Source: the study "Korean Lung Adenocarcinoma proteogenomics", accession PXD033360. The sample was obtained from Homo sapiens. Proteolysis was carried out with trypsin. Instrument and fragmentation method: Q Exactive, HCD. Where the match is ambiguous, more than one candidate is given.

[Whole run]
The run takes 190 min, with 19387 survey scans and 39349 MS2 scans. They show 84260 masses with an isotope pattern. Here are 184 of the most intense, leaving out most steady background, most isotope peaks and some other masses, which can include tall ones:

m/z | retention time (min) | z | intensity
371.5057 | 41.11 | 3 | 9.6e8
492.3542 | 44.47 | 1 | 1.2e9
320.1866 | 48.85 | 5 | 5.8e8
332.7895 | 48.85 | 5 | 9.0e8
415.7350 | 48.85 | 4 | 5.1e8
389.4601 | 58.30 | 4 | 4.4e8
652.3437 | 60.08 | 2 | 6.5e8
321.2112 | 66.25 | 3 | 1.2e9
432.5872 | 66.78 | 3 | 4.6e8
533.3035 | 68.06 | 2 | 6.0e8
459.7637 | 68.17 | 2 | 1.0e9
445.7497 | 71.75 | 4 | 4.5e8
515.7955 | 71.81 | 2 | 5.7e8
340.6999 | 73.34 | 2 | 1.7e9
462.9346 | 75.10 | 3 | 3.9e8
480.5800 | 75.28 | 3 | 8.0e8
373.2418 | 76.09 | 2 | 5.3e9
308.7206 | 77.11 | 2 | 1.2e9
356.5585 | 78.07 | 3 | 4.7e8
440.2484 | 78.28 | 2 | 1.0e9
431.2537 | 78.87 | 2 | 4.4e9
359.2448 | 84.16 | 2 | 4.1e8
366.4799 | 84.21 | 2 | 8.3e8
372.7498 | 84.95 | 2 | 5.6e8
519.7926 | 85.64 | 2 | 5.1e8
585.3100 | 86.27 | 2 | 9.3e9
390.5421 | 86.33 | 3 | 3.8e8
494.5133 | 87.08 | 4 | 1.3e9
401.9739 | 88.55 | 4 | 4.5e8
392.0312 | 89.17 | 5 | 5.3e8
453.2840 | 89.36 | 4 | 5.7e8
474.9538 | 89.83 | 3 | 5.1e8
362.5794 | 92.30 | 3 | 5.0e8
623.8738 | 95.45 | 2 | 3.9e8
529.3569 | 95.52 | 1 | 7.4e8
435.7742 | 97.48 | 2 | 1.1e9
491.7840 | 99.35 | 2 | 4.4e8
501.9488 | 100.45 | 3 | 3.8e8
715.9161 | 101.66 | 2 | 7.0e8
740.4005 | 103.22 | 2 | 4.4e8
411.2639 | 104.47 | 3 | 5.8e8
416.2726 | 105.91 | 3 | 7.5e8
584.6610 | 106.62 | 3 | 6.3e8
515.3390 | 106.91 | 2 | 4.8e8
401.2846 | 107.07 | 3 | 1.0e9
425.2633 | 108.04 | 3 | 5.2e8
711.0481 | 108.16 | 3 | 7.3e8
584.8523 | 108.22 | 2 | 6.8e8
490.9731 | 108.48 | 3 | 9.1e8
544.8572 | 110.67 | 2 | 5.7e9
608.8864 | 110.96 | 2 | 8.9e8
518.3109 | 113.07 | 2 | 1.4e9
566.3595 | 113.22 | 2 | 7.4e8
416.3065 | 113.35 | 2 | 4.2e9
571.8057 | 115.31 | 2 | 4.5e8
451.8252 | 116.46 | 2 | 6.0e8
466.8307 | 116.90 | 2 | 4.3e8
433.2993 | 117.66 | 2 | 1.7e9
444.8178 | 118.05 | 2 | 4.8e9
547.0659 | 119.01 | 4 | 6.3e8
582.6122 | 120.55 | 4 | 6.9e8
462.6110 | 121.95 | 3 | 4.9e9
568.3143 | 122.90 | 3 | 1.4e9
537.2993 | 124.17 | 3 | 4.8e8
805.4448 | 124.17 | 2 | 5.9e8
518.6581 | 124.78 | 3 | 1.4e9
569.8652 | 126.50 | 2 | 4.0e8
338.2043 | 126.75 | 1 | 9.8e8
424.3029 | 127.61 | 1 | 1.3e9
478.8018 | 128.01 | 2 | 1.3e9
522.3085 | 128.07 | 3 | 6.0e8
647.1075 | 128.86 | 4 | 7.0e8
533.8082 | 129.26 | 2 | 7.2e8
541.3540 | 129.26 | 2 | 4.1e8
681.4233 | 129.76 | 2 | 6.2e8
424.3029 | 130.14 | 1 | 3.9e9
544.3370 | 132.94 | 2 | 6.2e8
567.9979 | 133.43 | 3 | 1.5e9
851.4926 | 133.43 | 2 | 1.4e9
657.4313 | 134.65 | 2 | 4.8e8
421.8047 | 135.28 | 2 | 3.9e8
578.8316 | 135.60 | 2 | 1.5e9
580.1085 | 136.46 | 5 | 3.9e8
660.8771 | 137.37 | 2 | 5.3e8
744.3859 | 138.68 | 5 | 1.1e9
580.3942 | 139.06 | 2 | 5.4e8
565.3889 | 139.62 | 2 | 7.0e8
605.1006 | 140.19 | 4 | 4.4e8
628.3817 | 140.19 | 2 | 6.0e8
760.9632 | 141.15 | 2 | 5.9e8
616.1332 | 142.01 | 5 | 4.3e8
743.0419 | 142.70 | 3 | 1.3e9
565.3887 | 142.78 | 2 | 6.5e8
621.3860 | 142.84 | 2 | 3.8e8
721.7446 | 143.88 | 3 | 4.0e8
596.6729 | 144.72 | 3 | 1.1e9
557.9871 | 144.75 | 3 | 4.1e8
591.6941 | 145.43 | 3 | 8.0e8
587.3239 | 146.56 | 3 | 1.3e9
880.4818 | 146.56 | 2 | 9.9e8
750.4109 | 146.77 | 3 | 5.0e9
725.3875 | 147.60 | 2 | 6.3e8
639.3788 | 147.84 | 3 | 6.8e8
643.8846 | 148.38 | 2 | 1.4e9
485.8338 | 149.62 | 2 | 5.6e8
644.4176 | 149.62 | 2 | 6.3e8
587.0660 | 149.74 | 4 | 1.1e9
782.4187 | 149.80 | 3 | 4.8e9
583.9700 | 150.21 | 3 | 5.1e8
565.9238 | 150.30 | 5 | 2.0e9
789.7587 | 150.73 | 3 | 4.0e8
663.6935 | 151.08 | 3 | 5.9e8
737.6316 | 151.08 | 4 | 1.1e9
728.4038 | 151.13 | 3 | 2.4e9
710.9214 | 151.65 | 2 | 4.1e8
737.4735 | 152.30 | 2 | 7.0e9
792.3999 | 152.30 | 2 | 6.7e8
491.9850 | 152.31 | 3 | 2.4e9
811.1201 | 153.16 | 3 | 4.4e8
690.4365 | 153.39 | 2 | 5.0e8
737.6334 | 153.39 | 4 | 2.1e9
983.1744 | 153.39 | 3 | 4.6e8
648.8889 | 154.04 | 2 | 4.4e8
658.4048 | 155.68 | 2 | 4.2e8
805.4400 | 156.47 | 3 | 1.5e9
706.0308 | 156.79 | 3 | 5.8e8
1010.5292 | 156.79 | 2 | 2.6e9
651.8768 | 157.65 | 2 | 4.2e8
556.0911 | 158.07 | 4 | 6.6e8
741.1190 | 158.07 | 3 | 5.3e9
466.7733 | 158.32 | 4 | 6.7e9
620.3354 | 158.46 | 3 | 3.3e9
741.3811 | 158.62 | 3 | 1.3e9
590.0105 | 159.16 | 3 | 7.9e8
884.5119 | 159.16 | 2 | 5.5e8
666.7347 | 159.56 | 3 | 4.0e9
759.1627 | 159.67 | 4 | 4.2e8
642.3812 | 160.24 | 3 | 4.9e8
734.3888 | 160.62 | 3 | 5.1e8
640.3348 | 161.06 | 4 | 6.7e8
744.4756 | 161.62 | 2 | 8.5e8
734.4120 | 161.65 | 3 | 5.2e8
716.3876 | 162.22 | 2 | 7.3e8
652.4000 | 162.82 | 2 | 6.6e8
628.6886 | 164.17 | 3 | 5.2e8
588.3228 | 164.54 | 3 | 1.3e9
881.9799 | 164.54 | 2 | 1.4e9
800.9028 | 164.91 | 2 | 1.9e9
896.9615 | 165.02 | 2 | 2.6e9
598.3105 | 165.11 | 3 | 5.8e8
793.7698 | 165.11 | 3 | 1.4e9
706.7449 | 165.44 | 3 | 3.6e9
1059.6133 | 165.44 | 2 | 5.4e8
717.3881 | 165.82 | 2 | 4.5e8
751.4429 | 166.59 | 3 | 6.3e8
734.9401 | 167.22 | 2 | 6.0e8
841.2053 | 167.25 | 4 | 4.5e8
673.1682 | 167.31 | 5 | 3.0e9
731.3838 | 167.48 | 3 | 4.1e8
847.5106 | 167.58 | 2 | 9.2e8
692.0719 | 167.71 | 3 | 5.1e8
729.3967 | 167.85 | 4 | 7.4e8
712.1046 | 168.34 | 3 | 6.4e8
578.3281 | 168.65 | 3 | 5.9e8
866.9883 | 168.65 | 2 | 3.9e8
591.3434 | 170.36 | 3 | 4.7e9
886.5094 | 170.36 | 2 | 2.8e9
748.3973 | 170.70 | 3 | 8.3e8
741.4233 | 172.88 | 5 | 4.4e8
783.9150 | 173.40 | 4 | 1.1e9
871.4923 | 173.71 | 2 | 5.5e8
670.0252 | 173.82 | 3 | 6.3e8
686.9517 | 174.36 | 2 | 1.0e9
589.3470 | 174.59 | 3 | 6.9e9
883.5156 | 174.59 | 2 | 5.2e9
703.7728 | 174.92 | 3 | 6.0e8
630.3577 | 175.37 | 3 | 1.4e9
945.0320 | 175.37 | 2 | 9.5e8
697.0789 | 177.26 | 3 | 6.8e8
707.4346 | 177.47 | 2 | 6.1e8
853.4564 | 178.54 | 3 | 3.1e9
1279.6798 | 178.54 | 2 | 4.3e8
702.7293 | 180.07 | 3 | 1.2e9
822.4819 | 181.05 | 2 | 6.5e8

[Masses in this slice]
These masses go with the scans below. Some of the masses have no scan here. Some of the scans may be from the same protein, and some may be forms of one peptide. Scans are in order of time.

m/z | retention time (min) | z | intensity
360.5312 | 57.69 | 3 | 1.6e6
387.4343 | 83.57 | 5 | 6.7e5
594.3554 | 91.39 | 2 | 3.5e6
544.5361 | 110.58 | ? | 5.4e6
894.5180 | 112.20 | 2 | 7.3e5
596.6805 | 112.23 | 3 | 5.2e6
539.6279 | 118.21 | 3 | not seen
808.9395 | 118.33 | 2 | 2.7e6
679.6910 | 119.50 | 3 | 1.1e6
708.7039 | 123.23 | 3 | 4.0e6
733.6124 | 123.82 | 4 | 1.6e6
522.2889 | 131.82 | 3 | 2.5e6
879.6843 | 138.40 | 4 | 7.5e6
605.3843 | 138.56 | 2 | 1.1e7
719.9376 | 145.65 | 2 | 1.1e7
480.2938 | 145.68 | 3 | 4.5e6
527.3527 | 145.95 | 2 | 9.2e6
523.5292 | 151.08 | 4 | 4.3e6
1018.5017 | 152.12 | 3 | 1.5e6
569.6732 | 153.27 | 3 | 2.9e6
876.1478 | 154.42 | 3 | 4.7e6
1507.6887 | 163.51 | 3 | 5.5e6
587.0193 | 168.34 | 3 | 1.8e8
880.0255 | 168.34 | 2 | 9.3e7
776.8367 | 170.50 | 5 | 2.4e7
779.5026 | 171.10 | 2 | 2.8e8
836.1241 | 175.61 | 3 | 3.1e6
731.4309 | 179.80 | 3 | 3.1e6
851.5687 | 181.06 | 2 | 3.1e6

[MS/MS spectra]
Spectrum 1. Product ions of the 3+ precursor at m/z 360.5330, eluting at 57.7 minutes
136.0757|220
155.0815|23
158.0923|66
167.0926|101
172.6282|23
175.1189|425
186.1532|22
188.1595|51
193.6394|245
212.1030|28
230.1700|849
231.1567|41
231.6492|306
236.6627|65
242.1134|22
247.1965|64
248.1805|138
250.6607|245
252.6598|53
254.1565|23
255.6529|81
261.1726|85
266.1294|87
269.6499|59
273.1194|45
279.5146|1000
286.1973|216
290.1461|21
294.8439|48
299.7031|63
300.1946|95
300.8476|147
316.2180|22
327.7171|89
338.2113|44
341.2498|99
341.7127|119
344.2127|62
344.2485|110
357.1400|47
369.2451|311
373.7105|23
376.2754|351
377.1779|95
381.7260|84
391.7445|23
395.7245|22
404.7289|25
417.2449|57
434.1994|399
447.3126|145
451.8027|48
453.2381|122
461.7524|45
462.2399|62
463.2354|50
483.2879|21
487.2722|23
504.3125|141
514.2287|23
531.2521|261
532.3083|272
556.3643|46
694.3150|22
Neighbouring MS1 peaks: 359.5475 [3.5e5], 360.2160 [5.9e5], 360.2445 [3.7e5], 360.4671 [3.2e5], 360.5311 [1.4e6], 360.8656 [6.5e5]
Assigned peaks: 175.1189: y1, 290.1461: y2, 377.1779: y3, 434.1994: y4, 531.2521: y5, 266.1294: y5^2, 694.3150: y6, 193.6394: b1^2, 395.7245: b5^2, 453.2381: b6^2, 158.0923: y1-NH3, 273.1194: y2-NH3, 514.2287: y5-NH3, 532.3083: b2-NH3, 242.1134: internal-PGS, 357.1400: internal-PGSD, 136.0757: imm(Y), 230.1700: intact tag
Candidate sequences:
1. (tmt)-RYPGSDR (secure)
Protein: WD repeat- and FYVE domain-containing protein 4 (WDFY4, Q6ZS81)

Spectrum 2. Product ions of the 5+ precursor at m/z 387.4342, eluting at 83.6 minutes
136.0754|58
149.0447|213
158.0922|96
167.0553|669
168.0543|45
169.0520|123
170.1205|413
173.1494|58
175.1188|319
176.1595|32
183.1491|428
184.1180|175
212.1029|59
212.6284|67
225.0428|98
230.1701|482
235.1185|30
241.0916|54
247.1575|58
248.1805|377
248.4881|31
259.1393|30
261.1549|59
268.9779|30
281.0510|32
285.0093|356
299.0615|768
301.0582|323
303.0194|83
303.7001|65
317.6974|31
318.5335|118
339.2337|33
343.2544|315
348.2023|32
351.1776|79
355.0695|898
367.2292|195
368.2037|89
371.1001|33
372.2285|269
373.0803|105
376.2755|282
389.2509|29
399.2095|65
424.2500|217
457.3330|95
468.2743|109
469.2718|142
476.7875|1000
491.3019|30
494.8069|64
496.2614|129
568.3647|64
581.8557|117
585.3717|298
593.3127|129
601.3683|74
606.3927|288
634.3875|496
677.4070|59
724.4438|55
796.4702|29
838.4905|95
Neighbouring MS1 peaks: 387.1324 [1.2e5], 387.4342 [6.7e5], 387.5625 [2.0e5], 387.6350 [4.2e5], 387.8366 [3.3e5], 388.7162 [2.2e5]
Assigned peaks: 175.1188: y1, 389.2509: y3, 585.3717: y5, 476.7875: y8^2, 581.8557: y10^2, 367.2292: b1, 184.1180: b1^2, 424.2500: b2, 212.6284: b2^2, 261.1549: b3^2, 634.3875: b4, 317.6974: b4^2, 158.0922: y1-NH3, 259.1393: y2-NH3, 724.4438: y6-NH3, 838.4905: y7-NH3, 468.2743: y8-NH3^2, 339.2337: a1, 606.3927: a4, 348.2023: internal-PLH, 368.2037: internal-PNR, 677.4070: internal-PNRPVL, 230.1701: intact tag
Candidate sequences:
1. (tmt)-HGPLHPIPNRPVLTR (secure)
Protein: PR domain zinc finger protein 10 (PRDM10, Q9NQV6)

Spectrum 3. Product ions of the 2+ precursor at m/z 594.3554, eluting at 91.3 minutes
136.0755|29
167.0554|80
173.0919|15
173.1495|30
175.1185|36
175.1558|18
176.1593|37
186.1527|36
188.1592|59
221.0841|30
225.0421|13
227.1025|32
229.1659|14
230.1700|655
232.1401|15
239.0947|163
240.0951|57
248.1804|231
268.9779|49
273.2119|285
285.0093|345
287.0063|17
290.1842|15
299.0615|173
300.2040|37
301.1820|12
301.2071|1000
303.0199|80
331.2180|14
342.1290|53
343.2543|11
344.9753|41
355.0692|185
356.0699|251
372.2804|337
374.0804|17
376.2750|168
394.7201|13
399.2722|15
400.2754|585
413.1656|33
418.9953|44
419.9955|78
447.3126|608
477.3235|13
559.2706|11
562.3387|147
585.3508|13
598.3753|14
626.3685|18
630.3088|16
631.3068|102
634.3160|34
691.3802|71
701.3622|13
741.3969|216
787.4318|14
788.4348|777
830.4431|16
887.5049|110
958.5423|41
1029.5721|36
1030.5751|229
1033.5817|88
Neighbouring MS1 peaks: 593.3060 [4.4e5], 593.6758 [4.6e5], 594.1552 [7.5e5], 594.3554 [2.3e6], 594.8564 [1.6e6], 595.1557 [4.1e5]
Assigned peaks: 376.2750: y1, 447.3126: y2, 562.3387: y3, 691.3802: y4, 788.4348: y5, 394.7201: y5^2, 887.5049: y6, 301.2071: b1, 400.2754: b2, 626.3685: b4, 741.3969: b5, 273.2119: a1, 372.2804: a2, 598.3753: a4, 585.3508: p-H2O^2, 227.1025: internal-PE, 342.1290: internal-PED, 413.1656: internal-PEDA, 230.1700: intact tag
Candidate sequences:
1. (tmt)-AVPEDAK(tmt) (secure)
Protein: Breast cancer anti-estrogen resistance protein 1 (BCAR1, P56945)

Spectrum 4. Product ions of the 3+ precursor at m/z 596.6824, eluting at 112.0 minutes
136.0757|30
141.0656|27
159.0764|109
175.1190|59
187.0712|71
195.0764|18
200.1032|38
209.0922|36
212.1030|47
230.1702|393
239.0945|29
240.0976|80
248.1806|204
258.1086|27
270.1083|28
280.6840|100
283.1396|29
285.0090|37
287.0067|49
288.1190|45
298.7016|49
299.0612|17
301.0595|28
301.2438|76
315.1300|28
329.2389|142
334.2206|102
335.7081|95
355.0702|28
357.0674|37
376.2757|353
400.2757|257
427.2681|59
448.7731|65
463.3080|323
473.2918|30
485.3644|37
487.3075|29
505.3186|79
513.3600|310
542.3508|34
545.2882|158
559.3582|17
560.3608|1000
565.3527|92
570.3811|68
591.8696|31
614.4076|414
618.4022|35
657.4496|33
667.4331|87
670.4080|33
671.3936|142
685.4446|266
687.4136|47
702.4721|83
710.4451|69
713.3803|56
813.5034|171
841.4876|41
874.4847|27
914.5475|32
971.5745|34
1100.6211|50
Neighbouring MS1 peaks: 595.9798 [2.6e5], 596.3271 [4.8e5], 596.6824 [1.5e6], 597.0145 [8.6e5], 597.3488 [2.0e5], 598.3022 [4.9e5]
Assigned peaks: 376.2757: y1, 463.3080: y2, 560.3608: y3, 280.6840: y3^2, 874.4847: y6, 329.2389: b1, 400.2757: b2, 513.3600: b3, 614.4076: b4, 685.4446: b5, 813.5034: b6, 914.5475: b7, 971.5745: b8, 1100.6211: b9, 542.3508: y3-H2O, 670.4080: y4-H2O, 671.3936: y4-NH3, 335.7081: y4-H2O^2, 667.4331: b5-H2O, 301.2438: a1, 485.3644: a3, 657.4496: a5, 141.0656: internal-TG-H2O, 159.0764: internal-TG, 187.0712: internal-GE, 200.1032: internal-AQ, 240.0976: internal-EQ-H2O, 258.1086: internal-EQ, 270.1083: internal-TGE-H2O, 288.1190: internal-TGE, 315.1300: internal-GEQ, 230.1702: intact tag
Candidate sequences:
1. (tmt)-VALTAQTGEQPSK(tmt) (secure)
Protein: Protein 4.2 (EPB42, P16452)

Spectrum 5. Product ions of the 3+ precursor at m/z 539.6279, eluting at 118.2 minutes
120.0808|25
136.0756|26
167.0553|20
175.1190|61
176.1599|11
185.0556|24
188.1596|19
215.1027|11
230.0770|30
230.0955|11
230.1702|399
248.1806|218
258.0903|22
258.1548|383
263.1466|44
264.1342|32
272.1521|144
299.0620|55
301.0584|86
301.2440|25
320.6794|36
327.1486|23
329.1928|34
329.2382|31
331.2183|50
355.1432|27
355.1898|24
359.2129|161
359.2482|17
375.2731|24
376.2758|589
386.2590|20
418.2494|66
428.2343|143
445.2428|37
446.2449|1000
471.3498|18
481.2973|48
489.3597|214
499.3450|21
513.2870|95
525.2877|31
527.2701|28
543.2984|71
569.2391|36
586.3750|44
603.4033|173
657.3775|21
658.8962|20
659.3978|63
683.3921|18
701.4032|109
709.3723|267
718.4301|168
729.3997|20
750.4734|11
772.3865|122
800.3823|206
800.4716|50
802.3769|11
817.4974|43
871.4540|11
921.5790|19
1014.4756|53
Assigned peaks: 376.2758: y1, 489.3597: y2, 603.4033: y3, 718.4301: y4, 817.4974: y5, 359.2129: b1, 446.2449: b2, 543.2984: b3, 800.3823: b5, 1014.4756: b7, 359.2482: y1-NH3, 471.3498: y2-H2O, 586.3750: y3-NH3, 701.4032: y4-NH3, 800.4716: y5-NH3, 428.2343: b2-H2O, 525.2877: b3-H2O, 331.2183: a1, 418.2494: a2, 772.3865: a5, 215.1027: internal-VD, 230.0770: internal-DN, 230.0955: internal-PC(cam)-CO, 258.0903: internal-PC(cam), 355.1432: internal-PPC(cam), 569.2391: internal-PPC(cam)VD, 230.1702: intact tag
Candidate sequences:
1. (tmt)-ESPPC(cam)VDNLK(tmt) (secure)
Protein: Calcium uptake protein 1, mitochondrial (MICU1, Q9BPX6)

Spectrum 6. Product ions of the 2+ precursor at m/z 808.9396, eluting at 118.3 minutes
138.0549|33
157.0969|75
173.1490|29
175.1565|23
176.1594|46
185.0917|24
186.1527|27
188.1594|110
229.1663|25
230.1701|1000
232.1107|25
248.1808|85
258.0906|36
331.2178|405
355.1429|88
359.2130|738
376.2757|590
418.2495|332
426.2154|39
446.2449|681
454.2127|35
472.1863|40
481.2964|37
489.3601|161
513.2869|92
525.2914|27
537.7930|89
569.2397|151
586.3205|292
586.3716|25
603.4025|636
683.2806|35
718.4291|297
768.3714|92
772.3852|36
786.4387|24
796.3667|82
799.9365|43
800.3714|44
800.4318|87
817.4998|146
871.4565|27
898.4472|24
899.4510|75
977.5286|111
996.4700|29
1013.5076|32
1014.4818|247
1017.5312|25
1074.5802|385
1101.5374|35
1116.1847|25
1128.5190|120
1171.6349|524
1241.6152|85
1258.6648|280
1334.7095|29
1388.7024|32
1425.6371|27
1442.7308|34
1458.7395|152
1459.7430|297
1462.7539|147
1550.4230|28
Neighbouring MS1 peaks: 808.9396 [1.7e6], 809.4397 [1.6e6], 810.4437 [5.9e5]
The same neutral mass as scan 5, at another charge and at about the same time. The peaks in common include that scan's b1, b2, b7, y1, y2, y3, y4 and y5.
Assigned peaks: 376.2757: y1, 489.3601: y2, 603.4025: y3, 718.4291: y4, 817.4998: y5, 977.5286: y6, 1074.5802: y7, 537.7930: y7^2, 1171.6349: y8, 586.3205: y8^2, 1258.6648: y9, 359.2130: b1, 446.2449: b2, 899.4510: b6, 1014.4818: b7, 1128.5190: b8, 586.3716: y3-NH3, 525.2914: b3-H2O, 996.4700: b7-H2O, 331.2178: a1, 418.2495: a2, 871.4565: a6, 799.9365: p-H2O^2, 800.4318: p-NH3^2, 157.0969: internal-SP-CO, 185.0917: internal-SP, 258.0906: internal-PC(cam), 355.1429: internal-PPC(cam), 454.2127: internal-PPC(cam)V, 472.1863: internal-PC(cam)VD, 569.2397: internal-PPC(cam)VD, 683.2806: internal-PPC(cam)VDN, 230.1701: intact tag
Candidate sequences:
1. (tmt)-ESPPC(cam)VDNLK(tmt) (secure)
Protein: Calcium uptake protein 1, mitochondrial (MICU1, Q9BPX6)

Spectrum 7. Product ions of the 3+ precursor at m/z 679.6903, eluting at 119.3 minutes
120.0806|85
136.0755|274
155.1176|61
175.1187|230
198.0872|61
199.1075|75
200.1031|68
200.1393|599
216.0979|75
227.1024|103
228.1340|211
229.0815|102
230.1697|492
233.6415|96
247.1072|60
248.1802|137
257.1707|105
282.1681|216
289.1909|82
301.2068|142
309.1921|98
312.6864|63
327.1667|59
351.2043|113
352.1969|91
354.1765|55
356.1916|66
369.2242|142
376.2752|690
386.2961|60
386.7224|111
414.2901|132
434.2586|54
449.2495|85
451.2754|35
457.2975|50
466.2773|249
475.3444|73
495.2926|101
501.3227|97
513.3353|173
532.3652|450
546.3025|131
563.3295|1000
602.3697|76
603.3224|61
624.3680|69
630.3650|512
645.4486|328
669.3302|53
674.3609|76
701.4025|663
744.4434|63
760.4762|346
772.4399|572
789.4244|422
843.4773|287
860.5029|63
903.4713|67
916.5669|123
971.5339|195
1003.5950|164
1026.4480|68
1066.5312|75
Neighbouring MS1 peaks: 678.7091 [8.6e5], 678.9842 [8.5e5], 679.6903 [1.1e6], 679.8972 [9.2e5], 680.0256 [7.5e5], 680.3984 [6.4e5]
Assigned peaks: 175.1187: y1, 369.2242: y3, 466.2773: y4, 233.6415: y4^2, 563.3295: y5, 282.1681: y5^2, 789.4244: y7, 903.4713: y8, 1066.5312: y9, 301.2068: b1, 414.2901: b2, 501.3227: b3, 630.3650: b4, 701.4025: b5, 772.4399: b6, 843.4773: b7, 971.5339: b8, 352.1969: y3-NH3, 449.2495: y4-NH3, 546.3025: y5-NH3, 674.3609: y6-H2O, 386.2961: a2, 602.3697: a4, 744.4434: a6, 199.1075: internal-PE-CO, 200.1031: internal-AQ, 227.1024: internal-PE, 136.0755: imm(Y), 230.1697: intact tag
Candidate sequences:
1. (tmt)-AISEAAAQYNPEPPPPR (secure)
Protein: Calpain small subunit 1 (CAPNS1, P04632)

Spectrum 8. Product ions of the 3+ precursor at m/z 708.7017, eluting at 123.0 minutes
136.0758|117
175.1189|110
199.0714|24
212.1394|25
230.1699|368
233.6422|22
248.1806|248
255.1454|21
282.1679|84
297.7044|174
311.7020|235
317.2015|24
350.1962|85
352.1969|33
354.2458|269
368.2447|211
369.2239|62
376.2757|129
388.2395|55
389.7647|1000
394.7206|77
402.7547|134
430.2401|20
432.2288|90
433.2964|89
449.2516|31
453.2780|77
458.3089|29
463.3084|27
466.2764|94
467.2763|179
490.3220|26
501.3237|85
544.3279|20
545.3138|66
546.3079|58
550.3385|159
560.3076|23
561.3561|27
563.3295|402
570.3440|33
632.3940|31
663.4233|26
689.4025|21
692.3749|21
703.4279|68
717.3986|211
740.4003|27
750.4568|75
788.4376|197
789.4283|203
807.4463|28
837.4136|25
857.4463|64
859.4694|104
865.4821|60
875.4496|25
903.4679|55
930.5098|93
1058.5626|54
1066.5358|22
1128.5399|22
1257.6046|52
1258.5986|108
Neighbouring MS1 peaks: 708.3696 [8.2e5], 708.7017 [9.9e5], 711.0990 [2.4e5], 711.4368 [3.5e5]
Compared with scan 7, the neutral mass is about 87.03 Da heavier. The peaks in common include that scan's y3, y4, y4^2, y5, y5^2, y7, y8 and y9. Moved by the same mass: scan 7's b1 to 388.2395 (b2 here), b2 to 501.3237 (b3 here), b4 to 717.3986 (b5 here), b5 to 788.4376 (b6 here), b6 to 859.4694 (b7 here).
Assigned peaks: 175.1189: y1, 369.2239: y3, 466.2764: y4, 233.6422: y4^2, 563.3295: y5, 282.1679: y5^2, 692.3749: y6, 789.4283: y7, 903.4679: y8, 1066.5358: y9, 317.2015: b1, 388.2395: b2, 501.3237: b3, 717.3986: b5, 788.4376: b6, 859.4694: b7, 930.5098: b8, 1058.5626: b9, 255.1454: y2-NH3, 352.1969: y3-NH3, 449.2516: y4-NH3, 546.3079: y5-NH3, 570.3440: b4-H2O, 689.4025: a5, 136.0758: imm(Y), 230.1699: intact tag
Candidate sequences:
1. (tmt)-SAISEAAAQYNPEPPPPR (secure)
Protein: Calpain small subunit 1 (CAPNS1, P04632)

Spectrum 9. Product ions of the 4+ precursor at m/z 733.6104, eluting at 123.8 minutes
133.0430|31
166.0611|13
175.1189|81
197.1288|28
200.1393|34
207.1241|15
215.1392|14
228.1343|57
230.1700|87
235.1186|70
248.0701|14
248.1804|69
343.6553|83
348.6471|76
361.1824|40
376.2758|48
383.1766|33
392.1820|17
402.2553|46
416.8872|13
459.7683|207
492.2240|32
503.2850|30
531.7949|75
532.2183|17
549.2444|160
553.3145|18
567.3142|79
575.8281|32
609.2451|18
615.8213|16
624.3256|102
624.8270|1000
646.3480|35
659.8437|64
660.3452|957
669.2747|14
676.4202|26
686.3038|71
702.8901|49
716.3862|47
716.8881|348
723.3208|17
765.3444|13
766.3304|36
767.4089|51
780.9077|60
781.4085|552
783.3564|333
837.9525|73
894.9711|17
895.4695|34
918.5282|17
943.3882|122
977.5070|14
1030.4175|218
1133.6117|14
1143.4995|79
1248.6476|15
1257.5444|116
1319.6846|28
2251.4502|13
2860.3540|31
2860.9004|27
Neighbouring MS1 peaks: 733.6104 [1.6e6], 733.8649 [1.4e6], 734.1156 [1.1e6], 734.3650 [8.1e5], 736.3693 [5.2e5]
Assigned peaks: 175.1189: y1, 361.1824: y3, 492.2240: y4, 549.2444: y5, 686.3038: y6, 343.6553: y6^2, 783.3564: y7, 392.1820: y7^2, 943.3882: y8, 1030.4175: y9, 1143.4995: y10, 1257.5444: y11, 402.2553: b3^2, 918.5282: b4, 459.7683: b4^2, 503.2850: b5^2, 531.7949: b6^2, 1133.6117: b7, 567.3142: b7^2, 1248.6476: b8, 624.8270: b8^2, 1319.6846: b9, 660.3452: b9^2, 716.8881: b10^2, 781.4085: b11^2, 837.9525: b12^2, 894.9711: b13^2, 532.2183: y5-NH3, 669.2747: y6-NH3, 765.3444: y7-H2O, 766.3304: y7-NH3, 383.1766: y7-H2O^2, 615.8213: b8-H2O^2, 200.1393: internal-LN-CO, 207.1241: internal-PH-CO, 228.1343: internal-LN, 235.1186: internal-PH, 248.0701: internal-SC(cam), 609.2451: internal-PHGMGE, 133.0430: imm(C(cam)), 230.1700: intact tag, 895.4695: b13^2 M+1
Candidate sequences:
1. (tmt)-K(tmt)SEDSGADALELNLSC(cam)PHGMGER (secure)
Protein: Dihydropyrimidine dehydrogenase [NADP(+)] (DPYD, Q12882)

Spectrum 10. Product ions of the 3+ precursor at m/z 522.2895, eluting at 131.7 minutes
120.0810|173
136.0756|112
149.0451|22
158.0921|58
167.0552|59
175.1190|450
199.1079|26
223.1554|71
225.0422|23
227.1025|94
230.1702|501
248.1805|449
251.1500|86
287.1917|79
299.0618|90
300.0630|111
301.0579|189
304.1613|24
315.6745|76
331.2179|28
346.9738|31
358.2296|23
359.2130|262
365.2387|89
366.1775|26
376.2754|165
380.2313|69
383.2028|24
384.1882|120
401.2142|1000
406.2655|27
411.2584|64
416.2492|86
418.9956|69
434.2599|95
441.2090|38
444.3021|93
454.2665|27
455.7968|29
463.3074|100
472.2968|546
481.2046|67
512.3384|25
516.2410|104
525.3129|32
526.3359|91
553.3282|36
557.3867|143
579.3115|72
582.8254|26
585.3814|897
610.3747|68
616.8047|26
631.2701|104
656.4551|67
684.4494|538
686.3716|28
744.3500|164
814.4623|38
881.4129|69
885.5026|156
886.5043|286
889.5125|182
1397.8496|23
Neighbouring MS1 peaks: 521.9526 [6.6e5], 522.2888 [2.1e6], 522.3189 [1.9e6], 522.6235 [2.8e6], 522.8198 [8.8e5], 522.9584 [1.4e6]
Assigned peaks: 175.1190: y1, 304.1613: y2, 401.2142: y3, 516.2410: y4, 631.2701: y5, 744.3500: y6, 881.4129: y7, 441.2090: y7^2, 359.2130: b1, 472.2968: b2, 585.3814: b3, 684.4494: b4, 411.2584: b5^2, 525.3129: b7^2, 582.8254: b8^2, 158.0921: y1-NH3, 383.2028: y3-H2O, 384.1882: y3-NH3, 331.2179: a1, 444.3021: a2, 557.3867: a3, 656.4551: a4, 199.1079: internal-PE-CO, 223.1554: internal-HL-CO, 227.1025: internal-PE, 251.1500: internal-HL, 366.1775: internal-HLD, 481.2046: internal-HLDD, 230.1702: intact tag
Candidate sequences:
1. (tmt)-ELLVHLDDPER (secure)
Protein: Dynein axonemal assembly factor 5 (DNAAF5, Q86Y56)

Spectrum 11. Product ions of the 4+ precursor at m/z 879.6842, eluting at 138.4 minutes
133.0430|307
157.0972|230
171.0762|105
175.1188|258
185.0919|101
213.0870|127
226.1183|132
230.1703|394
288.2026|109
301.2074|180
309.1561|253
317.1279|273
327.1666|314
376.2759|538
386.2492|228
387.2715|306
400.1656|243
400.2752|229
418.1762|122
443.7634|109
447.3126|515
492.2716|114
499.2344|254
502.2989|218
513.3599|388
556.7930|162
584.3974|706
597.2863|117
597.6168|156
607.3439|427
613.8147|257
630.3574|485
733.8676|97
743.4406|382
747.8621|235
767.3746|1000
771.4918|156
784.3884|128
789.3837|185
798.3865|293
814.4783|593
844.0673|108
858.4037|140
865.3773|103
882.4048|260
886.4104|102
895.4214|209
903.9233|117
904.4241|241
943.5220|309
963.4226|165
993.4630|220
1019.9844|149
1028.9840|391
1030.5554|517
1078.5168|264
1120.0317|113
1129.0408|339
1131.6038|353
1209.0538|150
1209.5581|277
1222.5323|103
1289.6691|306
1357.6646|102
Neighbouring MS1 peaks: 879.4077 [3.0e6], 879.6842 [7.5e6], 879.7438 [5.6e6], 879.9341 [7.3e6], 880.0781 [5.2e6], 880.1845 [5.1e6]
Assigned peaks: 175.1188: y1, 288.2026: y2, 387.2715: y3, 502.2989: y4, 630.3574: y5, 743.4406: y6, 814.4783: y7, 943.5220: y8, 1030.5554: y9, 1131.6038: y10, 1289.6691: y12, 301.2074: b1, 400.2752: b2, 513.3599: b3, 584.3974: b4, 1357.6646: b11-CH4SO, 230.1703: intact tag
Candidate sequences:
1. (tmt)-AVLASM(ox)DNENMHTPDIGGQGTTSEAIQDVIR (favoured)
2. (tmt)-AVLASMDNENM(ox)HTPDIGGQGTTSEAIQDVIR (outside chance)
The peaks do not settle the modification site.
Protein: Isocitrate dehydrogenase [NAD] subunit gamma, mitochondrial (IDH3G, P51553)

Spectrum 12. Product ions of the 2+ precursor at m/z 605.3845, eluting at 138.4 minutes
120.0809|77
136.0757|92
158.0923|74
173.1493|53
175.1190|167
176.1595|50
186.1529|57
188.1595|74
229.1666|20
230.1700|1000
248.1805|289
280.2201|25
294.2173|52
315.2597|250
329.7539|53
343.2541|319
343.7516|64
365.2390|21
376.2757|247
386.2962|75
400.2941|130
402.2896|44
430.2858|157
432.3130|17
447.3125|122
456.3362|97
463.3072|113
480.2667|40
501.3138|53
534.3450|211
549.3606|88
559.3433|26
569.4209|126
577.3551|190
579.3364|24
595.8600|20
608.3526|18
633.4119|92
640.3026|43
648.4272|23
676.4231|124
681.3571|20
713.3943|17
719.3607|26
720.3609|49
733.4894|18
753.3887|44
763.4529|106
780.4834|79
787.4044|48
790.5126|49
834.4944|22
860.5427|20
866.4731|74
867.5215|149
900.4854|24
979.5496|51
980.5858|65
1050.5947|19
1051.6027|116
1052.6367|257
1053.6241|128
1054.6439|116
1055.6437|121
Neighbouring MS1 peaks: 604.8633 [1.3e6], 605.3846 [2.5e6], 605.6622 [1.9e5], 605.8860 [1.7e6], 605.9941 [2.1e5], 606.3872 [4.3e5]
Assigned peaks: 376.2757: y1, 447.3125: y2, 534.3450: y3, 633.4119: y4, 780.4834: y5, 867.5215: y6, 343.2541: b1, 430.2858: b2, 577.3551: b3, 676.4231: b4, 763.4529: b5, 834.4944: b6, 559.3433: b3-H2O, 315.2597: a1, 402.2896: a2, 549.3606: a3, 648.4272: a4, 120.0809: imm(F), 230.1700: intact tag
Candidate sequences:
1. (tmt)-LSFVSAK(tmt) (secure)
Protein: Nectin-2 (NECTIN2, Q92692)
Looks chimeric with: (tmt)-LLIYGASSR (2+), giving 175.1190: y1, 456.3362: b2, 569.4209: b3, 640.3026: y6, 753.3887: y7, 860.5427: b6, 866.4731: y8

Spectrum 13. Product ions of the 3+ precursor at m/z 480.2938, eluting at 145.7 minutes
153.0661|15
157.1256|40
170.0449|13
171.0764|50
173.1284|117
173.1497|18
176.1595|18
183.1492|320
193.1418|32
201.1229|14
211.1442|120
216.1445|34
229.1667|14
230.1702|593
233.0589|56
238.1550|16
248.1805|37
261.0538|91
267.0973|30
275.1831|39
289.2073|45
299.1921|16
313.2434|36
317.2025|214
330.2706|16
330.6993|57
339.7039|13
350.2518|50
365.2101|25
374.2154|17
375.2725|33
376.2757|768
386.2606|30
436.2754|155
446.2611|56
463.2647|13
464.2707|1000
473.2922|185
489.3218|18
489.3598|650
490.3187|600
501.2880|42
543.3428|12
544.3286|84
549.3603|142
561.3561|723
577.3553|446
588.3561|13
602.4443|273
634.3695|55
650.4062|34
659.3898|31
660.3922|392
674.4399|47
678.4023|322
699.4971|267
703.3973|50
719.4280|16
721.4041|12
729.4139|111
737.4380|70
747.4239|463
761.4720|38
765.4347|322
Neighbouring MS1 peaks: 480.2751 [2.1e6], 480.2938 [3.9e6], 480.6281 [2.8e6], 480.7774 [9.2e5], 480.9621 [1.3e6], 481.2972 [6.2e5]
Assigned peaks: 376.2757: y1, 490.3187: y2, 561.3561: y3, 674.4399: y4, 761.4720: y5, 317.2025: b1, 464.2707: b2, 577.3553: b3, 678.4023: b4, 765.4347: b5, 473.2922: y2-NH3, 543.3428: y3-H2O, 544.3286: y3-NH3, 446.2611: b2-H2O, 660.3922: b4-H2O, 747.4239: b5-H2O, 289.2073: a1, 436.2754: a2, 549.3603: a3, 650.4062: a4, 737.4380: a5, 173.1284: internal-SI-CO, 201.1229: internal-SI, 230.1702: intact tag
Candidate sequences:
1. (tmt)-SFITSIANK(tmt) (secure)
Protein: Dihydropyrimidine dehydrogenase [NADP(+)] (DPYD, Q12882)

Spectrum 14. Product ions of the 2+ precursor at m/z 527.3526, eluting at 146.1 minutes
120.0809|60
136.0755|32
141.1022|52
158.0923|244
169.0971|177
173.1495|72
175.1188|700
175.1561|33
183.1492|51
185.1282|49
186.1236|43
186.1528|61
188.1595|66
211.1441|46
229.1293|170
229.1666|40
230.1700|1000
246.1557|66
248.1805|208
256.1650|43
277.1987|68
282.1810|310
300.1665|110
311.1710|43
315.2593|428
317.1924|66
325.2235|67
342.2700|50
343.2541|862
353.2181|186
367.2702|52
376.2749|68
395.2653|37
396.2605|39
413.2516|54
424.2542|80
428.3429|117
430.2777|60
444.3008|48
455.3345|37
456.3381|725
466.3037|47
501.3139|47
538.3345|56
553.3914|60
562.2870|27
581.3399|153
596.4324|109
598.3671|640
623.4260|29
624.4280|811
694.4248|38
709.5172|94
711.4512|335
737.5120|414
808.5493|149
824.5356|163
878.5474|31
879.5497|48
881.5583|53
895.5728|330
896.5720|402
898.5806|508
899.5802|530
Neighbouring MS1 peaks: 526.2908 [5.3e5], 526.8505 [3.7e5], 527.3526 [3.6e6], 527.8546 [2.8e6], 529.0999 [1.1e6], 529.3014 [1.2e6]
Assigned peaks: 175.1188: y1, 246.1557: y2, 317.1924: y3, 430.2777: y4, 501.3139: y5, 598.3671: y6, 711.4512: y7, 343.2541: b1, 456.3381: b2, 553.3914: b3, 624.4280: b4, 737.5120: b5, 808.5493: b6, 158.0923: y1-NH3, 229.1293: y2-NH3, 300.1665: y3-NH3, 413.2516: y4-NH3, 581.3399: y6-NH3, 694.4248: y7-NH3, 315.2593: a1, 428.3429: a2, 596.4324: a4, 709.5172: a5, 141.1022: internal-PA-CO, 169.0971: internal-PA, 183.1492: internal-LP-CO, 185.1282: internal-AL, 211.1441: internal-LP, 256.1650: internal-ALA, 282.1810: internal-LPA, 353.2181: internal-PALA, 395.2653: internal-LPAL, 424.2542: internal-PALAA, 230.1700: intact tag
Candidate sequences:
1. (tmt)-LLPALAAR (secure)
Protein: Dynein axonemal assembly factor 5 (DNAAF5, Q86Y56) (or a close relative)

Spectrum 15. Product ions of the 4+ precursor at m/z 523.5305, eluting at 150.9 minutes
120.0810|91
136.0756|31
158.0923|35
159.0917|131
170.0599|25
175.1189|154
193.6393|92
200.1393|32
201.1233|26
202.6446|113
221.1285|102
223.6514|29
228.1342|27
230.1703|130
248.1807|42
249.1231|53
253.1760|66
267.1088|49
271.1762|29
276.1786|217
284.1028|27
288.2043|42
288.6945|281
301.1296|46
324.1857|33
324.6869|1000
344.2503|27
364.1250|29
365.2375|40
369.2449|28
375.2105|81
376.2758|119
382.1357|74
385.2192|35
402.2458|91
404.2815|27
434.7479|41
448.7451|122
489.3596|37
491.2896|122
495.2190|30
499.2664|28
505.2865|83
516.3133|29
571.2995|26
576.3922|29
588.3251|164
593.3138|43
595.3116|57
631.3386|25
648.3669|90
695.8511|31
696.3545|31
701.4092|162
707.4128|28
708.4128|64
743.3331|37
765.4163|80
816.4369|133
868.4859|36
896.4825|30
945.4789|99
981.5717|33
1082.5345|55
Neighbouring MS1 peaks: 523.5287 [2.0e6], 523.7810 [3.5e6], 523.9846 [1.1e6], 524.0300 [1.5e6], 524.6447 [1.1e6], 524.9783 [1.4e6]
Assigned peaks: 175.1189: y1, 288.2043: y2, 402.2458: y3, 588.3251: y4, 701.4092: y5, 816.4369: y6, 945.4789: y7, 1082.5345: y8, 193.6393: b1^2, 648.3669: b3, 324.6869: b3^2, 375.2105: b4^2, 896.4825: b5, 448.7451: b5^2, 505.2865: b6^2, 695.8511: b9^2, 158.0923: y1-NH3, 271.1762: y2-NH3, 385.2192: y3-NH3, 571.2995: y4-NH3, 516.3133: b2-NH3, 631.3386: b3-NH3, 868.4859: a5, 200.1393: internal-NI-CO, 221.1285: internal-TF-CO, 228.1342: internal-NI, 249.1231: internal-TF, 267.1088: internal-HE, 301.1296: internal-WN, 364.1250: internal-HED-H2O, 382.1357: internal-HED, 495.2190: internal-IHED, 499.2664: internal-TFIH, 120.0810: imm(F), 159.0917: imm(W), 230.1703: intact tag, 696.3545: b9^2 M+1
Candidate sequences:
1. (tmt)-RFN(deam)TFIHEDIWNIR (secure)
Protein: Ribonuclease 4 (RNASE4, P34096)

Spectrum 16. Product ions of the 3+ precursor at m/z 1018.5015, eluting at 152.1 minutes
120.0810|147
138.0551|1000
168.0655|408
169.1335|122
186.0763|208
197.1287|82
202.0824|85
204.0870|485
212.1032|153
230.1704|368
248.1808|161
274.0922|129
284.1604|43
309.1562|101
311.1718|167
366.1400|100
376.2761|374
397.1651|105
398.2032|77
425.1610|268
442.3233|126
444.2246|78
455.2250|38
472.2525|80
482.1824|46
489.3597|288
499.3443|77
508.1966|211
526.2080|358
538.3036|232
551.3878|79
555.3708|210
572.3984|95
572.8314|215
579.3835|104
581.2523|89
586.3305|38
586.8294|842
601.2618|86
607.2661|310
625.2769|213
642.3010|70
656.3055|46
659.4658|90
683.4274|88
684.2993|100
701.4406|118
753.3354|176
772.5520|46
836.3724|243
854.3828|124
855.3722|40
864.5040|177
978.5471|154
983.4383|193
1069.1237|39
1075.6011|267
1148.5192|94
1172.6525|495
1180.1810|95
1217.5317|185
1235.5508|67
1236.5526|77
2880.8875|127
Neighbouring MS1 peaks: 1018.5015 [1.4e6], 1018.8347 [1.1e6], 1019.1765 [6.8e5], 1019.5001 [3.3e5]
Assigned peaks: 376.2761: y1, 489.3597: y2, 425.1610: b3, 526.2080: b4, 625.2769: b5, 753.3354: b6, 854.3828: b7, 1148.5192: b9, 1235.5508: b10, 572.3984: y3-CH4SO, 701.4406: y4-CH4SO, 864.5040: y5-CH4SO, 978.5471: y6-CH4SO, 1075.6011: y7-CH4SO, 1172.6525: y8-CH4SO, 508.1966: b4-H2O, 607.2661: b5-H2O, 836.3724: b7-H2O, 983.4383: b8-H2O, 1217.5317: b10-H2O, 397.1651: a3, 284.1604: internal-SPV, 309.1562: internal-PPN, 311.1718: internal-PVN, 398.2032: internal-SPVN, 455.2250: internal-PVNSG, 601.2618: internal-PPNYE, 120.0810: imm(F), 230.1704: intact tag, 1236.5526: b10 M+1
Candidate sequences:
1. (ac)-MNHTVQTFFSPVNSGQPPNYEM(ox)LK(tmt) (probable)
Protein: Interferon-induced transmembrane protein 3 (IFITM3, Q01628) (or a close relative)

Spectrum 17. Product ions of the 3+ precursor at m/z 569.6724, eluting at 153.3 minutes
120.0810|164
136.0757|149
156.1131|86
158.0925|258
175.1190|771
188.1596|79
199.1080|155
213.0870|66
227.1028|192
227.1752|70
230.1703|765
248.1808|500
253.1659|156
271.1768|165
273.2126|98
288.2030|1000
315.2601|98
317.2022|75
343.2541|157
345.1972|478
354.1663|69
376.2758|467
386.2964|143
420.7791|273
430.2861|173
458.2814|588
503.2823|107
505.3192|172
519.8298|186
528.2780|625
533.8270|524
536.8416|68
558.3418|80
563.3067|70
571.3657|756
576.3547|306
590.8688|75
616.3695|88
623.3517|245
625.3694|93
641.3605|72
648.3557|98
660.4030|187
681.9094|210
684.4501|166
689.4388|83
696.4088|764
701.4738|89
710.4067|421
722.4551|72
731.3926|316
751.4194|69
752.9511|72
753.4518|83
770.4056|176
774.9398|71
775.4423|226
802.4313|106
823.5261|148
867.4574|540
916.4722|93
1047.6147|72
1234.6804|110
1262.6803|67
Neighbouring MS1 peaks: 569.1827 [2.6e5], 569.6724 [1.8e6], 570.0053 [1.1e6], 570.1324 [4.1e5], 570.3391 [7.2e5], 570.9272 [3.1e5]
Assigned peaks: 175.1190: y1, 288.2030: y2, 528.2780: y4, 641.3605: y5, 770.4056: y6, 867.4574: y7, 625.3694: y10^2, 681.9094: y11^2, 345.1972: b1, 458.2814: b2, 571.3657: b3, 684.4501: b4, 420.7791: b5^2, 533.8270: b7^2, 710.4067: b10^2, 158.0925: y1-NH3, 271.1768: y2-NH3, 623.3517: y5-H2O, 503.2823: y8-H2O^2, 823.5261: b5-NH3, 317.2022: a1, 430.2861: a2, 199.1080: internal-PE-CO, 227.1028: internal-PE, 227.1752: internal-IL, 354.1663: internal-ELE(-h2o), 230.1703: intact tag
Candidate sequences:
1. (tmt)-DILLRPELE(-h2o)ELR (uncertain)
2. (tmt)-DILLRPELEE(-h2o)LR (uncertain)
The peaks do not settle the modification site.
Protein: NADH-cytochrome b5 reductase 3 (CYB5R3, P00387)

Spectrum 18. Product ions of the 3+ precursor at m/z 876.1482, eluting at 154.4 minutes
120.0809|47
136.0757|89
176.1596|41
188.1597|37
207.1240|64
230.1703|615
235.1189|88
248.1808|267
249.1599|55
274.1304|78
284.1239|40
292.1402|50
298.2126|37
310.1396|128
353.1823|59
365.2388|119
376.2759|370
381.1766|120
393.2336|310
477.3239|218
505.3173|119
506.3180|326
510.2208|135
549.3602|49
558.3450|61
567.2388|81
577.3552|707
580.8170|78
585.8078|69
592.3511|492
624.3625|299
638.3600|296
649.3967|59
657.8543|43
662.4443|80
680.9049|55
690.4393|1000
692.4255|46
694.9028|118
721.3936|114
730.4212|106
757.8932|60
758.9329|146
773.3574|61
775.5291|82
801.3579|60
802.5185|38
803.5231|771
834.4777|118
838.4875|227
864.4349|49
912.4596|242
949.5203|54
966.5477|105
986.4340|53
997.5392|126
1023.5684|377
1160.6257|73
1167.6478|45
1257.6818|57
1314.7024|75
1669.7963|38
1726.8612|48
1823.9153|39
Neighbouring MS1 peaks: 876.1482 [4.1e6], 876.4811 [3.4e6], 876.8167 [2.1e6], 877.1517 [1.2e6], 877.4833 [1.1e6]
Assigned peaks: 376.2759: y1, 505.3173: y2, 592.3511: y3, 838.4875: y5, 966.5477: y6, 1023.5684: y7, 1160.6257: y8, 580.8170: y8^2, 1257.6818: y9, 1314.7024: y10, 657.8543: y10^2, 757.8932: y12^2, 1726.8612: y14, 1823.9153: y15, 912.4596: y15^2, 393.2336: b1, 506.3180: b2, 577.3552: b3, 690.4393: b4, 803.5231: b5, 949.5203: y6-NH3, 365.2388: a1, 549.3602: a3, 662.4443: a4, 775.5291: a5, 207.1240: internal-PH-CO, 235.1189: internal-PH, 284.1239: internal-PDA, 292.1402: internal-GPH, 298.2126: internal-LAL, 310.1396: internal-PPD, 381.1766: internal-PPDA, 510.2208: internal-PPDAE, 567.2388: internal-PPDAEG, 120.0809: imm(F), 136.0757: imm(Y), 230.1703: intact tag
Candidate sequences:
1. (tmt)-YLALLPPDAEGPHGQFVSEK(tmt) (secure)
Protein: Carbonyl reductase [NADPH] 1 (CBR1, P16152)

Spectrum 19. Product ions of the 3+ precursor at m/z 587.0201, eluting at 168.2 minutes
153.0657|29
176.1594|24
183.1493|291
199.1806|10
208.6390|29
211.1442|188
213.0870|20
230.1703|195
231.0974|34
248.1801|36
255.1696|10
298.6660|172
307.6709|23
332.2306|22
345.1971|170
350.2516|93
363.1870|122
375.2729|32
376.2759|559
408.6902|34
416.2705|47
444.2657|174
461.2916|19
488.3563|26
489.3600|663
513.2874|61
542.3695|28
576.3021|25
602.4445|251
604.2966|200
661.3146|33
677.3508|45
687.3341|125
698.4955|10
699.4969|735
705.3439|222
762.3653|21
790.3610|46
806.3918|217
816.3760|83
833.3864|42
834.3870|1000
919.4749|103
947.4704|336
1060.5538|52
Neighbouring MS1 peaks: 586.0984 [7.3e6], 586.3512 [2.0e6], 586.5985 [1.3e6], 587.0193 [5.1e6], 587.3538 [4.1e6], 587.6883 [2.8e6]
Assigned peaks: 376.2759: y1, 489.3600: y2, 602.4445: y3, 699.4969: y4, 350.2516: y4^2, 345.1971: b1, 444.2657: b2, 604.2966: b3, 705.3439: b4, 834.3870: b5, 947.4704: b6, 1060.5538: b7, 687.3341: b4-H2O, 816.3760: b5-H2O, 416.2705: a2, 576.3021: a3, 677.3508: a4, 806.3918: a5, 919.4749: a6, 183.1493: internal-LP-CO, 211.1442: internal-LP, 213.0870: internal-TE-H2O, 231.0974: internal-TE, 230.1703: intact tag
Candidate sequences:
1. (tmt)-DVC(cam)TELLPLIK(tmt) (secure)
Protein: Carbonyl reductase [NADPH] 1 (CBR1, P16152)

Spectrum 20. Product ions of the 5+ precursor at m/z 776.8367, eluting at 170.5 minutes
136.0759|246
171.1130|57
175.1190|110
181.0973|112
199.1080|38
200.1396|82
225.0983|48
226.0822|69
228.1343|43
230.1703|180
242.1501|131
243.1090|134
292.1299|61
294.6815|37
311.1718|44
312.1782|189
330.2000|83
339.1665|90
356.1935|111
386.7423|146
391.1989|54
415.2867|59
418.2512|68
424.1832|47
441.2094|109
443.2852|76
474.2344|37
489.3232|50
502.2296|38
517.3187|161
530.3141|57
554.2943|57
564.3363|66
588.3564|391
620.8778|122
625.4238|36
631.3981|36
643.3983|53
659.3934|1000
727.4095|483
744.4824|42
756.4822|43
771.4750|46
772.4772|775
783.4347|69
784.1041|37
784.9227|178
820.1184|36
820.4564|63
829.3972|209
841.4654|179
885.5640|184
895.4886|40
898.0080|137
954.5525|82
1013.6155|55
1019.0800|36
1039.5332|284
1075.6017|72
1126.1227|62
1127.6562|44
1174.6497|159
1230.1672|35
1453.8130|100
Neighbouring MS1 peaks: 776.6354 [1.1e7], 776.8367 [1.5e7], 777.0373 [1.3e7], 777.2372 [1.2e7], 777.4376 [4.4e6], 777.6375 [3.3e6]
Assigned peaks: 175.1190: y1, 312.1782: y2, 829.3972: y6, 1039.5332: y8, 1453.8130: y10, 727.4095: y10^2, 784.9227: y11^2, 841.4654: y12^2, 898.0080: y13^2, 954.5525: y14^2, 1075.6017: y17^2, 1126.1227: y18^2, 1174.6497: y19^2, 783.4347: y19^3, 418.2512: b2, 517.3187: b3, 588.3564: b4, 659.3934: b5, 772.4772: b6, 885.5640: b7, 1013.6155: b8, 1127.6562: b9, 1230.1672: y20-NH3^2, 489.3232: a3, 631.3981: a5, 744.4824: a6, 171.1130: internal-VA, 181.0973: internal-PT-H2O, 199.1080: internal-PT, 200.1396: internal-NL-CO, 228.1343: internal-NL, 242.1501: internal-LQ, 243.1090: internal-QN, 292.1299: internal-YQ, 356.1935: internal-LQN, 391.1989: internal-NLY, 415.2867: internal-GK(tmt), 441.2094: internal-PTGGQ, 530.3141: internal-DGK(tmt), 554.2943: internal-PTGGQL, 625.4238: internal-GK(tmt)PL, 643.3983: internal-LDGK(tmt), 136.0759: imm(Y), 230.1703: intact tag
Candidate sequences:
1. (tmt)-STVAALLQNLYQPTGGQLLLDGK(tmt)PLPQYEHR with an M+1 precursor (secure)
Protein: Antigen peptide transporter 1 (TAP1, Q03518)

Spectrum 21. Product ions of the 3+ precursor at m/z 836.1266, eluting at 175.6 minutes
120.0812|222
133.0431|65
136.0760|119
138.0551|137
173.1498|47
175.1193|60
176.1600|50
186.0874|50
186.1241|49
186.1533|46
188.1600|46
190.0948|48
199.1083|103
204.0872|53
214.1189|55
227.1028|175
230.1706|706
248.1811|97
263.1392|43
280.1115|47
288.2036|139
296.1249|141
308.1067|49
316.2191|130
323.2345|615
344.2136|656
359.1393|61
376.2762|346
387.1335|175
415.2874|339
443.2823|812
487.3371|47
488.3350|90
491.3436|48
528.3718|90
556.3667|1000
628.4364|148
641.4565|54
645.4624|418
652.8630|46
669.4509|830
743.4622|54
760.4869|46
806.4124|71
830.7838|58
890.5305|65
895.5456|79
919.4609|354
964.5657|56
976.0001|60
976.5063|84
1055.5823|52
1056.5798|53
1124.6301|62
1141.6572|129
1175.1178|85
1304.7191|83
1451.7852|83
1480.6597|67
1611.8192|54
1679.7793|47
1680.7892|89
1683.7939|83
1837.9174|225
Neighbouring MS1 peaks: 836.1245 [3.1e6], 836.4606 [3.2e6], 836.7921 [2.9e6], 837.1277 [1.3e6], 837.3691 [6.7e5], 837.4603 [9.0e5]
Assigned peaks: 376.2762: y1, 645.4624: y3, 323.2345: y3^2, 760.4869: y4, 1141.6572: y7, 1304.7191: y8, 652.8630: y8^2, 1451.7852: y9, 1611.8192: y10, 806.4124: y10^2, 1837.9174: y12, 919.4609: y12^2, 976.0001: y13^2, 344.2136: b1, 443.2823: b2, 556.3667: b3, 669.4509: b4, 895.5456: b6, 1055.5823: b7, 628.4364: y3-NH3, 743.4622: y4-NH3, 890.5305: y5-NH3, 1124.6301: y7-NH3, 316.2191: a1, 415.2874: a2, 528.3718: a3, 641.4565: a4, 199.1083: internal-PE-CO, 227.1028: internal-PE, 280.1115: internal-C(cam)F-CO, 308.1067: internal-C(cam)F, 387.1335: internal-PEC(cam), 120.0812: imm(F), 133.0431: imm(C(cam)), 136.0760: imm(Y), 230.1706: intact tag, 976.5063: y13^2 M+1, 1056.5798: b7 M+1
Candidate sequences:
1. (tmt)-NVLLPEC(cam)FYSFFDLRK(tmt) (secure)
Protein: Epithelial splicing regulatory protein 1 (ESRP1, Q6NXG1)

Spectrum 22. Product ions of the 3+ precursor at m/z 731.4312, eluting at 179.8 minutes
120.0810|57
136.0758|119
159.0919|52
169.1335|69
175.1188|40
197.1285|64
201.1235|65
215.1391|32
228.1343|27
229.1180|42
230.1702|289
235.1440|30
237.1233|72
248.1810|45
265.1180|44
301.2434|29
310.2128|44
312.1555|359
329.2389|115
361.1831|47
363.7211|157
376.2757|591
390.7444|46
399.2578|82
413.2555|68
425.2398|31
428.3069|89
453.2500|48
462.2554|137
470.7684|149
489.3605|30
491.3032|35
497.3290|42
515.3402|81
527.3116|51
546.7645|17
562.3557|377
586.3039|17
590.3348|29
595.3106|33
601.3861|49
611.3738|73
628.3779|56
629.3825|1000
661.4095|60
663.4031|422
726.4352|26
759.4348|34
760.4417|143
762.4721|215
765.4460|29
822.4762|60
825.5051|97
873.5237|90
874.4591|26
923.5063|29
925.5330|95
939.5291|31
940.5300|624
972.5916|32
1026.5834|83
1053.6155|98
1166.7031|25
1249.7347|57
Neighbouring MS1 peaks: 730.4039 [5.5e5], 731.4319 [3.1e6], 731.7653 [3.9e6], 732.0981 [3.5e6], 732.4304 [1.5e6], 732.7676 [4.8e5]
Assigned peaks: 376.2757: y1, 562.3557: y2, 663.4031: y3, 762.4721: y4, 925.5330: y5, 1026.5834: y6, 329.2389: b1, 428.3069: b2, 515.3402: b3, 629.3825: b4, 726.4352: b5, 825.5051: b6, 940.5300: b7, 1053.6155: b8, 1166.7031: b9, 497.3290: b3-H2O, 611.3738: b4-H2O, 923.5063: b7-NH3, 1249.7347: b10-H2O, 301.2434: a1, 601.3861: a4, 169.1335: internal-PV-CO, 197.1285: internal-PV, 201.1235: internal-VT, 215.1391: internal-LT, 229.1180: internal-DI, 237.1233: internal-TY-CO, 265.1180: internal-TY, 312.1555: internal-PVD, 425.2398: internal-PVDI, 136.0758: imm(Y), 159.0919: imm(W), 230.1702: intact tag
Candidate sequences:
1. (tmt)-VVSNPVDILTYVTWK(tmt) (secure)
Protein: L-lactate dehydrogenase B chain (LDHB, P07195)

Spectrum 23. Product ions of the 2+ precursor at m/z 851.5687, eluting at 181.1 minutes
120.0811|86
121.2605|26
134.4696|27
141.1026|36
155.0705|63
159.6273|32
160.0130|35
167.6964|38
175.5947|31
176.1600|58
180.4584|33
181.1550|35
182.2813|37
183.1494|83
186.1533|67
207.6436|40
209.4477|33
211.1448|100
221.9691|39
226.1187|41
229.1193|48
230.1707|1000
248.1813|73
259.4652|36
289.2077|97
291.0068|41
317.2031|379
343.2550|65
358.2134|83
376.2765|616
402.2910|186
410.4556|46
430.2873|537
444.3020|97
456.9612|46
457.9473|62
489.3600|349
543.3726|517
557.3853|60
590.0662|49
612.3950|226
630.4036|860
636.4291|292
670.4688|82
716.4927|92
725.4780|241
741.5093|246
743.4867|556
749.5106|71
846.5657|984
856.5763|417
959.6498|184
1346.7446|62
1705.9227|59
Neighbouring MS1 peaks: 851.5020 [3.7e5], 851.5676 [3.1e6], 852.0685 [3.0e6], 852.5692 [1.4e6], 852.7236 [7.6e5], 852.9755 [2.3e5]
Assigned peaks: 376.2765: y1, 489.3600: y2, 636.4291: y3, 749.5106: y4, 846.5657: y5, 959.6498: y6, 317.2031: b1, 430.2873: b2, 543.3726: b3, 630.4036: b4, 743.4867: b5, 856.5763: b6, 612.3950: b4-H2O, 725.4780: b5-H2O, 289.2077: a1, 402.2910: a2, 183.1494: internal-LP-CO, 211.1448: internal-LP, 358.2134: internal-PLF, 120.0811: imm(F), 230.1707: intact tag
Candidate sequences:
1. (tmt)-SLLSLLPLFLK(tmt) (secure)
Protein: WD repeat- and FYVE domain-containing protein 4 (WDFY4, Q6ZS81)

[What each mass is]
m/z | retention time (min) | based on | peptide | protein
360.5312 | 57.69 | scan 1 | (tmt)-RYPGSDR | WDFY4
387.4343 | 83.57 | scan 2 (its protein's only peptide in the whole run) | (tmt)-HGPLHPIPNRPVLTR | PRDM10 (rests on one peptide)
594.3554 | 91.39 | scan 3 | (tmt)-AVPEDAK(tmt) | BCAR1
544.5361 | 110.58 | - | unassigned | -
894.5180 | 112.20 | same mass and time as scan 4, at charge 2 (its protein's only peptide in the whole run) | (tmt)-VALTAQTGEQPSK(tmt) | EPB42 (rests on one peptide)
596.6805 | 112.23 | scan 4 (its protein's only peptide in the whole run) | (tmt)-VALTAQTGEQPSK(tmt) | EPB42 (rests on one peptide)
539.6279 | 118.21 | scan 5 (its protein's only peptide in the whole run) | (tmt)-ESPPC(cam)VDNLK(tmt) | MICU1 (rests on one peptide)
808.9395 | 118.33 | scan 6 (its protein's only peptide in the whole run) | (tmt)-ESPPC(cam)VDNLK(tmt) | MICU1 (rests on one peptide)
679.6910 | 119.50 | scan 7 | (tmt)-AISEAAAQYNPEPPPPR | CAPNS1
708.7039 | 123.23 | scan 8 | (tmt)-SAISEAAAQYNPEPPPPR | CAPNS1
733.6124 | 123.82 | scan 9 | (tmt)-K(tmt)SEDSGADALELNLSC(cam)PHGMGER | DPYD
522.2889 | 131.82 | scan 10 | (tmt)-ELLVHLDDPER | DNAAF5
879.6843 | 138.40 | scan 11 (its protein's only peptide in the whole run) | (tmt)-AVLASM(ox)DNENMHTPDIGGQGTTSEAIQDVIR (site uncertain) | IDH3G (rests on one peptide)
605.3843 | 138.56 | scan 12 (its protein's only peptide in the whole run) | (tmt)-LSFVSAK(tmt) | NECTIN2 (rests on one peptide)
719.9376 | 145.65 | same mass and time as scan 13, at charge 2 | (tmt)-SFITSIANK(tmt) | DPYD
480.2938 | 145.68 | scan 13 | (tmt)-SFITSIANK(tmt) | DPYD
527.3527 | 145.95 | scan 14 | (tmt)-LLPALAAR | DNAAF5 (or a close relative)
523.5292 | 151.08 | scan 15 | (tmt)-RFN(deam)TFIHEDIWNIR | RNASE4
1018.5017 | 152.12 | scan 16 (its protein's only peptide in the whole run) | (ac)-MNHTVQTFFSPVNSGQPPNYEM(ox)LK(tmt) | IFITM3 (or a close relative) (rests on one peptide)
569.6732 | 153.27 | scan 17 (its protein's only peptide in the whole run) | (tmt)-DILLRPELE(-h2o)ELR (site uncertain) | CYB5R3 (rests on one peptide)
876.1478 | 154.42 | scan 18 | (tmt)-YLALLPPDAEGPHGQFVSEK(tmt) | CBR1
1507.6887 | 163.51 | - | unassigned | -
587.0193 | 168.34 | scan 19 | (tmt)-DVC(cam)TELLPLIK(tmt) | CBR1
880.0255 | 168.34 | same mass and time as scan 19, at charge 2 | (tmt)-DVC(cam)TELLPLIK(tmt) | CBR1
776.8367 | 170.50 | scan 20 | (tmt)-STVAALLQNLYQPTGGQLLLDGK(tmt)PLPQYEHR with an M+1 precursor | TAP1
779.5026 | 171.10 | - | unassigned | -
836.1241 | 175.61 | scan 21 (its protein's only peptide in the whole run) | (tmt)-NVLLPEC(cam)FYSFFDLRK(tmt) | ESRP1 (rests on one peptide)
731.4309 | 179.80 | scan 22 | (tmt)-VVSNPVDILTYVTWK(tmt) | LDHB
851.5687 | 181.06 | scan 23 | (tmt)-SLLSLLPLFLK(tmt) | WDFY4

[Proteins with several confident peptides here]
- Scans 1 and 23: 2 peptides of WD repeat- and FYVE domain-containing protein 4 (WDFY4, Q6ZS81). These scans cover residues 68-78 and 2530-2536 of its 3184 residues.
- Scans 7 and 8: 2 peptides of Calpain small subunit 1 (CAPNS1, P04632). These scans cover residues 67-84 of its 268 residues.
- Scans 9 and 13: 2 peptides of Dihydropyrimidine dehydrogenase [NADP(+)] (DPYD, Q12882). These scans cover residues 99-107 and 656-678 of its 1025 residues.
- Scans 10 and 14: 2 peptides of Dynein axonemal assembly factor 5 (DNAAF5, Q86Y56). These scans cover residues 117-124 and 793-803 of its 855 residues. 1 of the peptides could also come from a close relative.
- Scans 18 and 19: 2 peptides of Carbonyl reductase [NADPH] 1 (CBR1, P16152). These scans cover residues 120-130 and 253-272 of its 277 residues.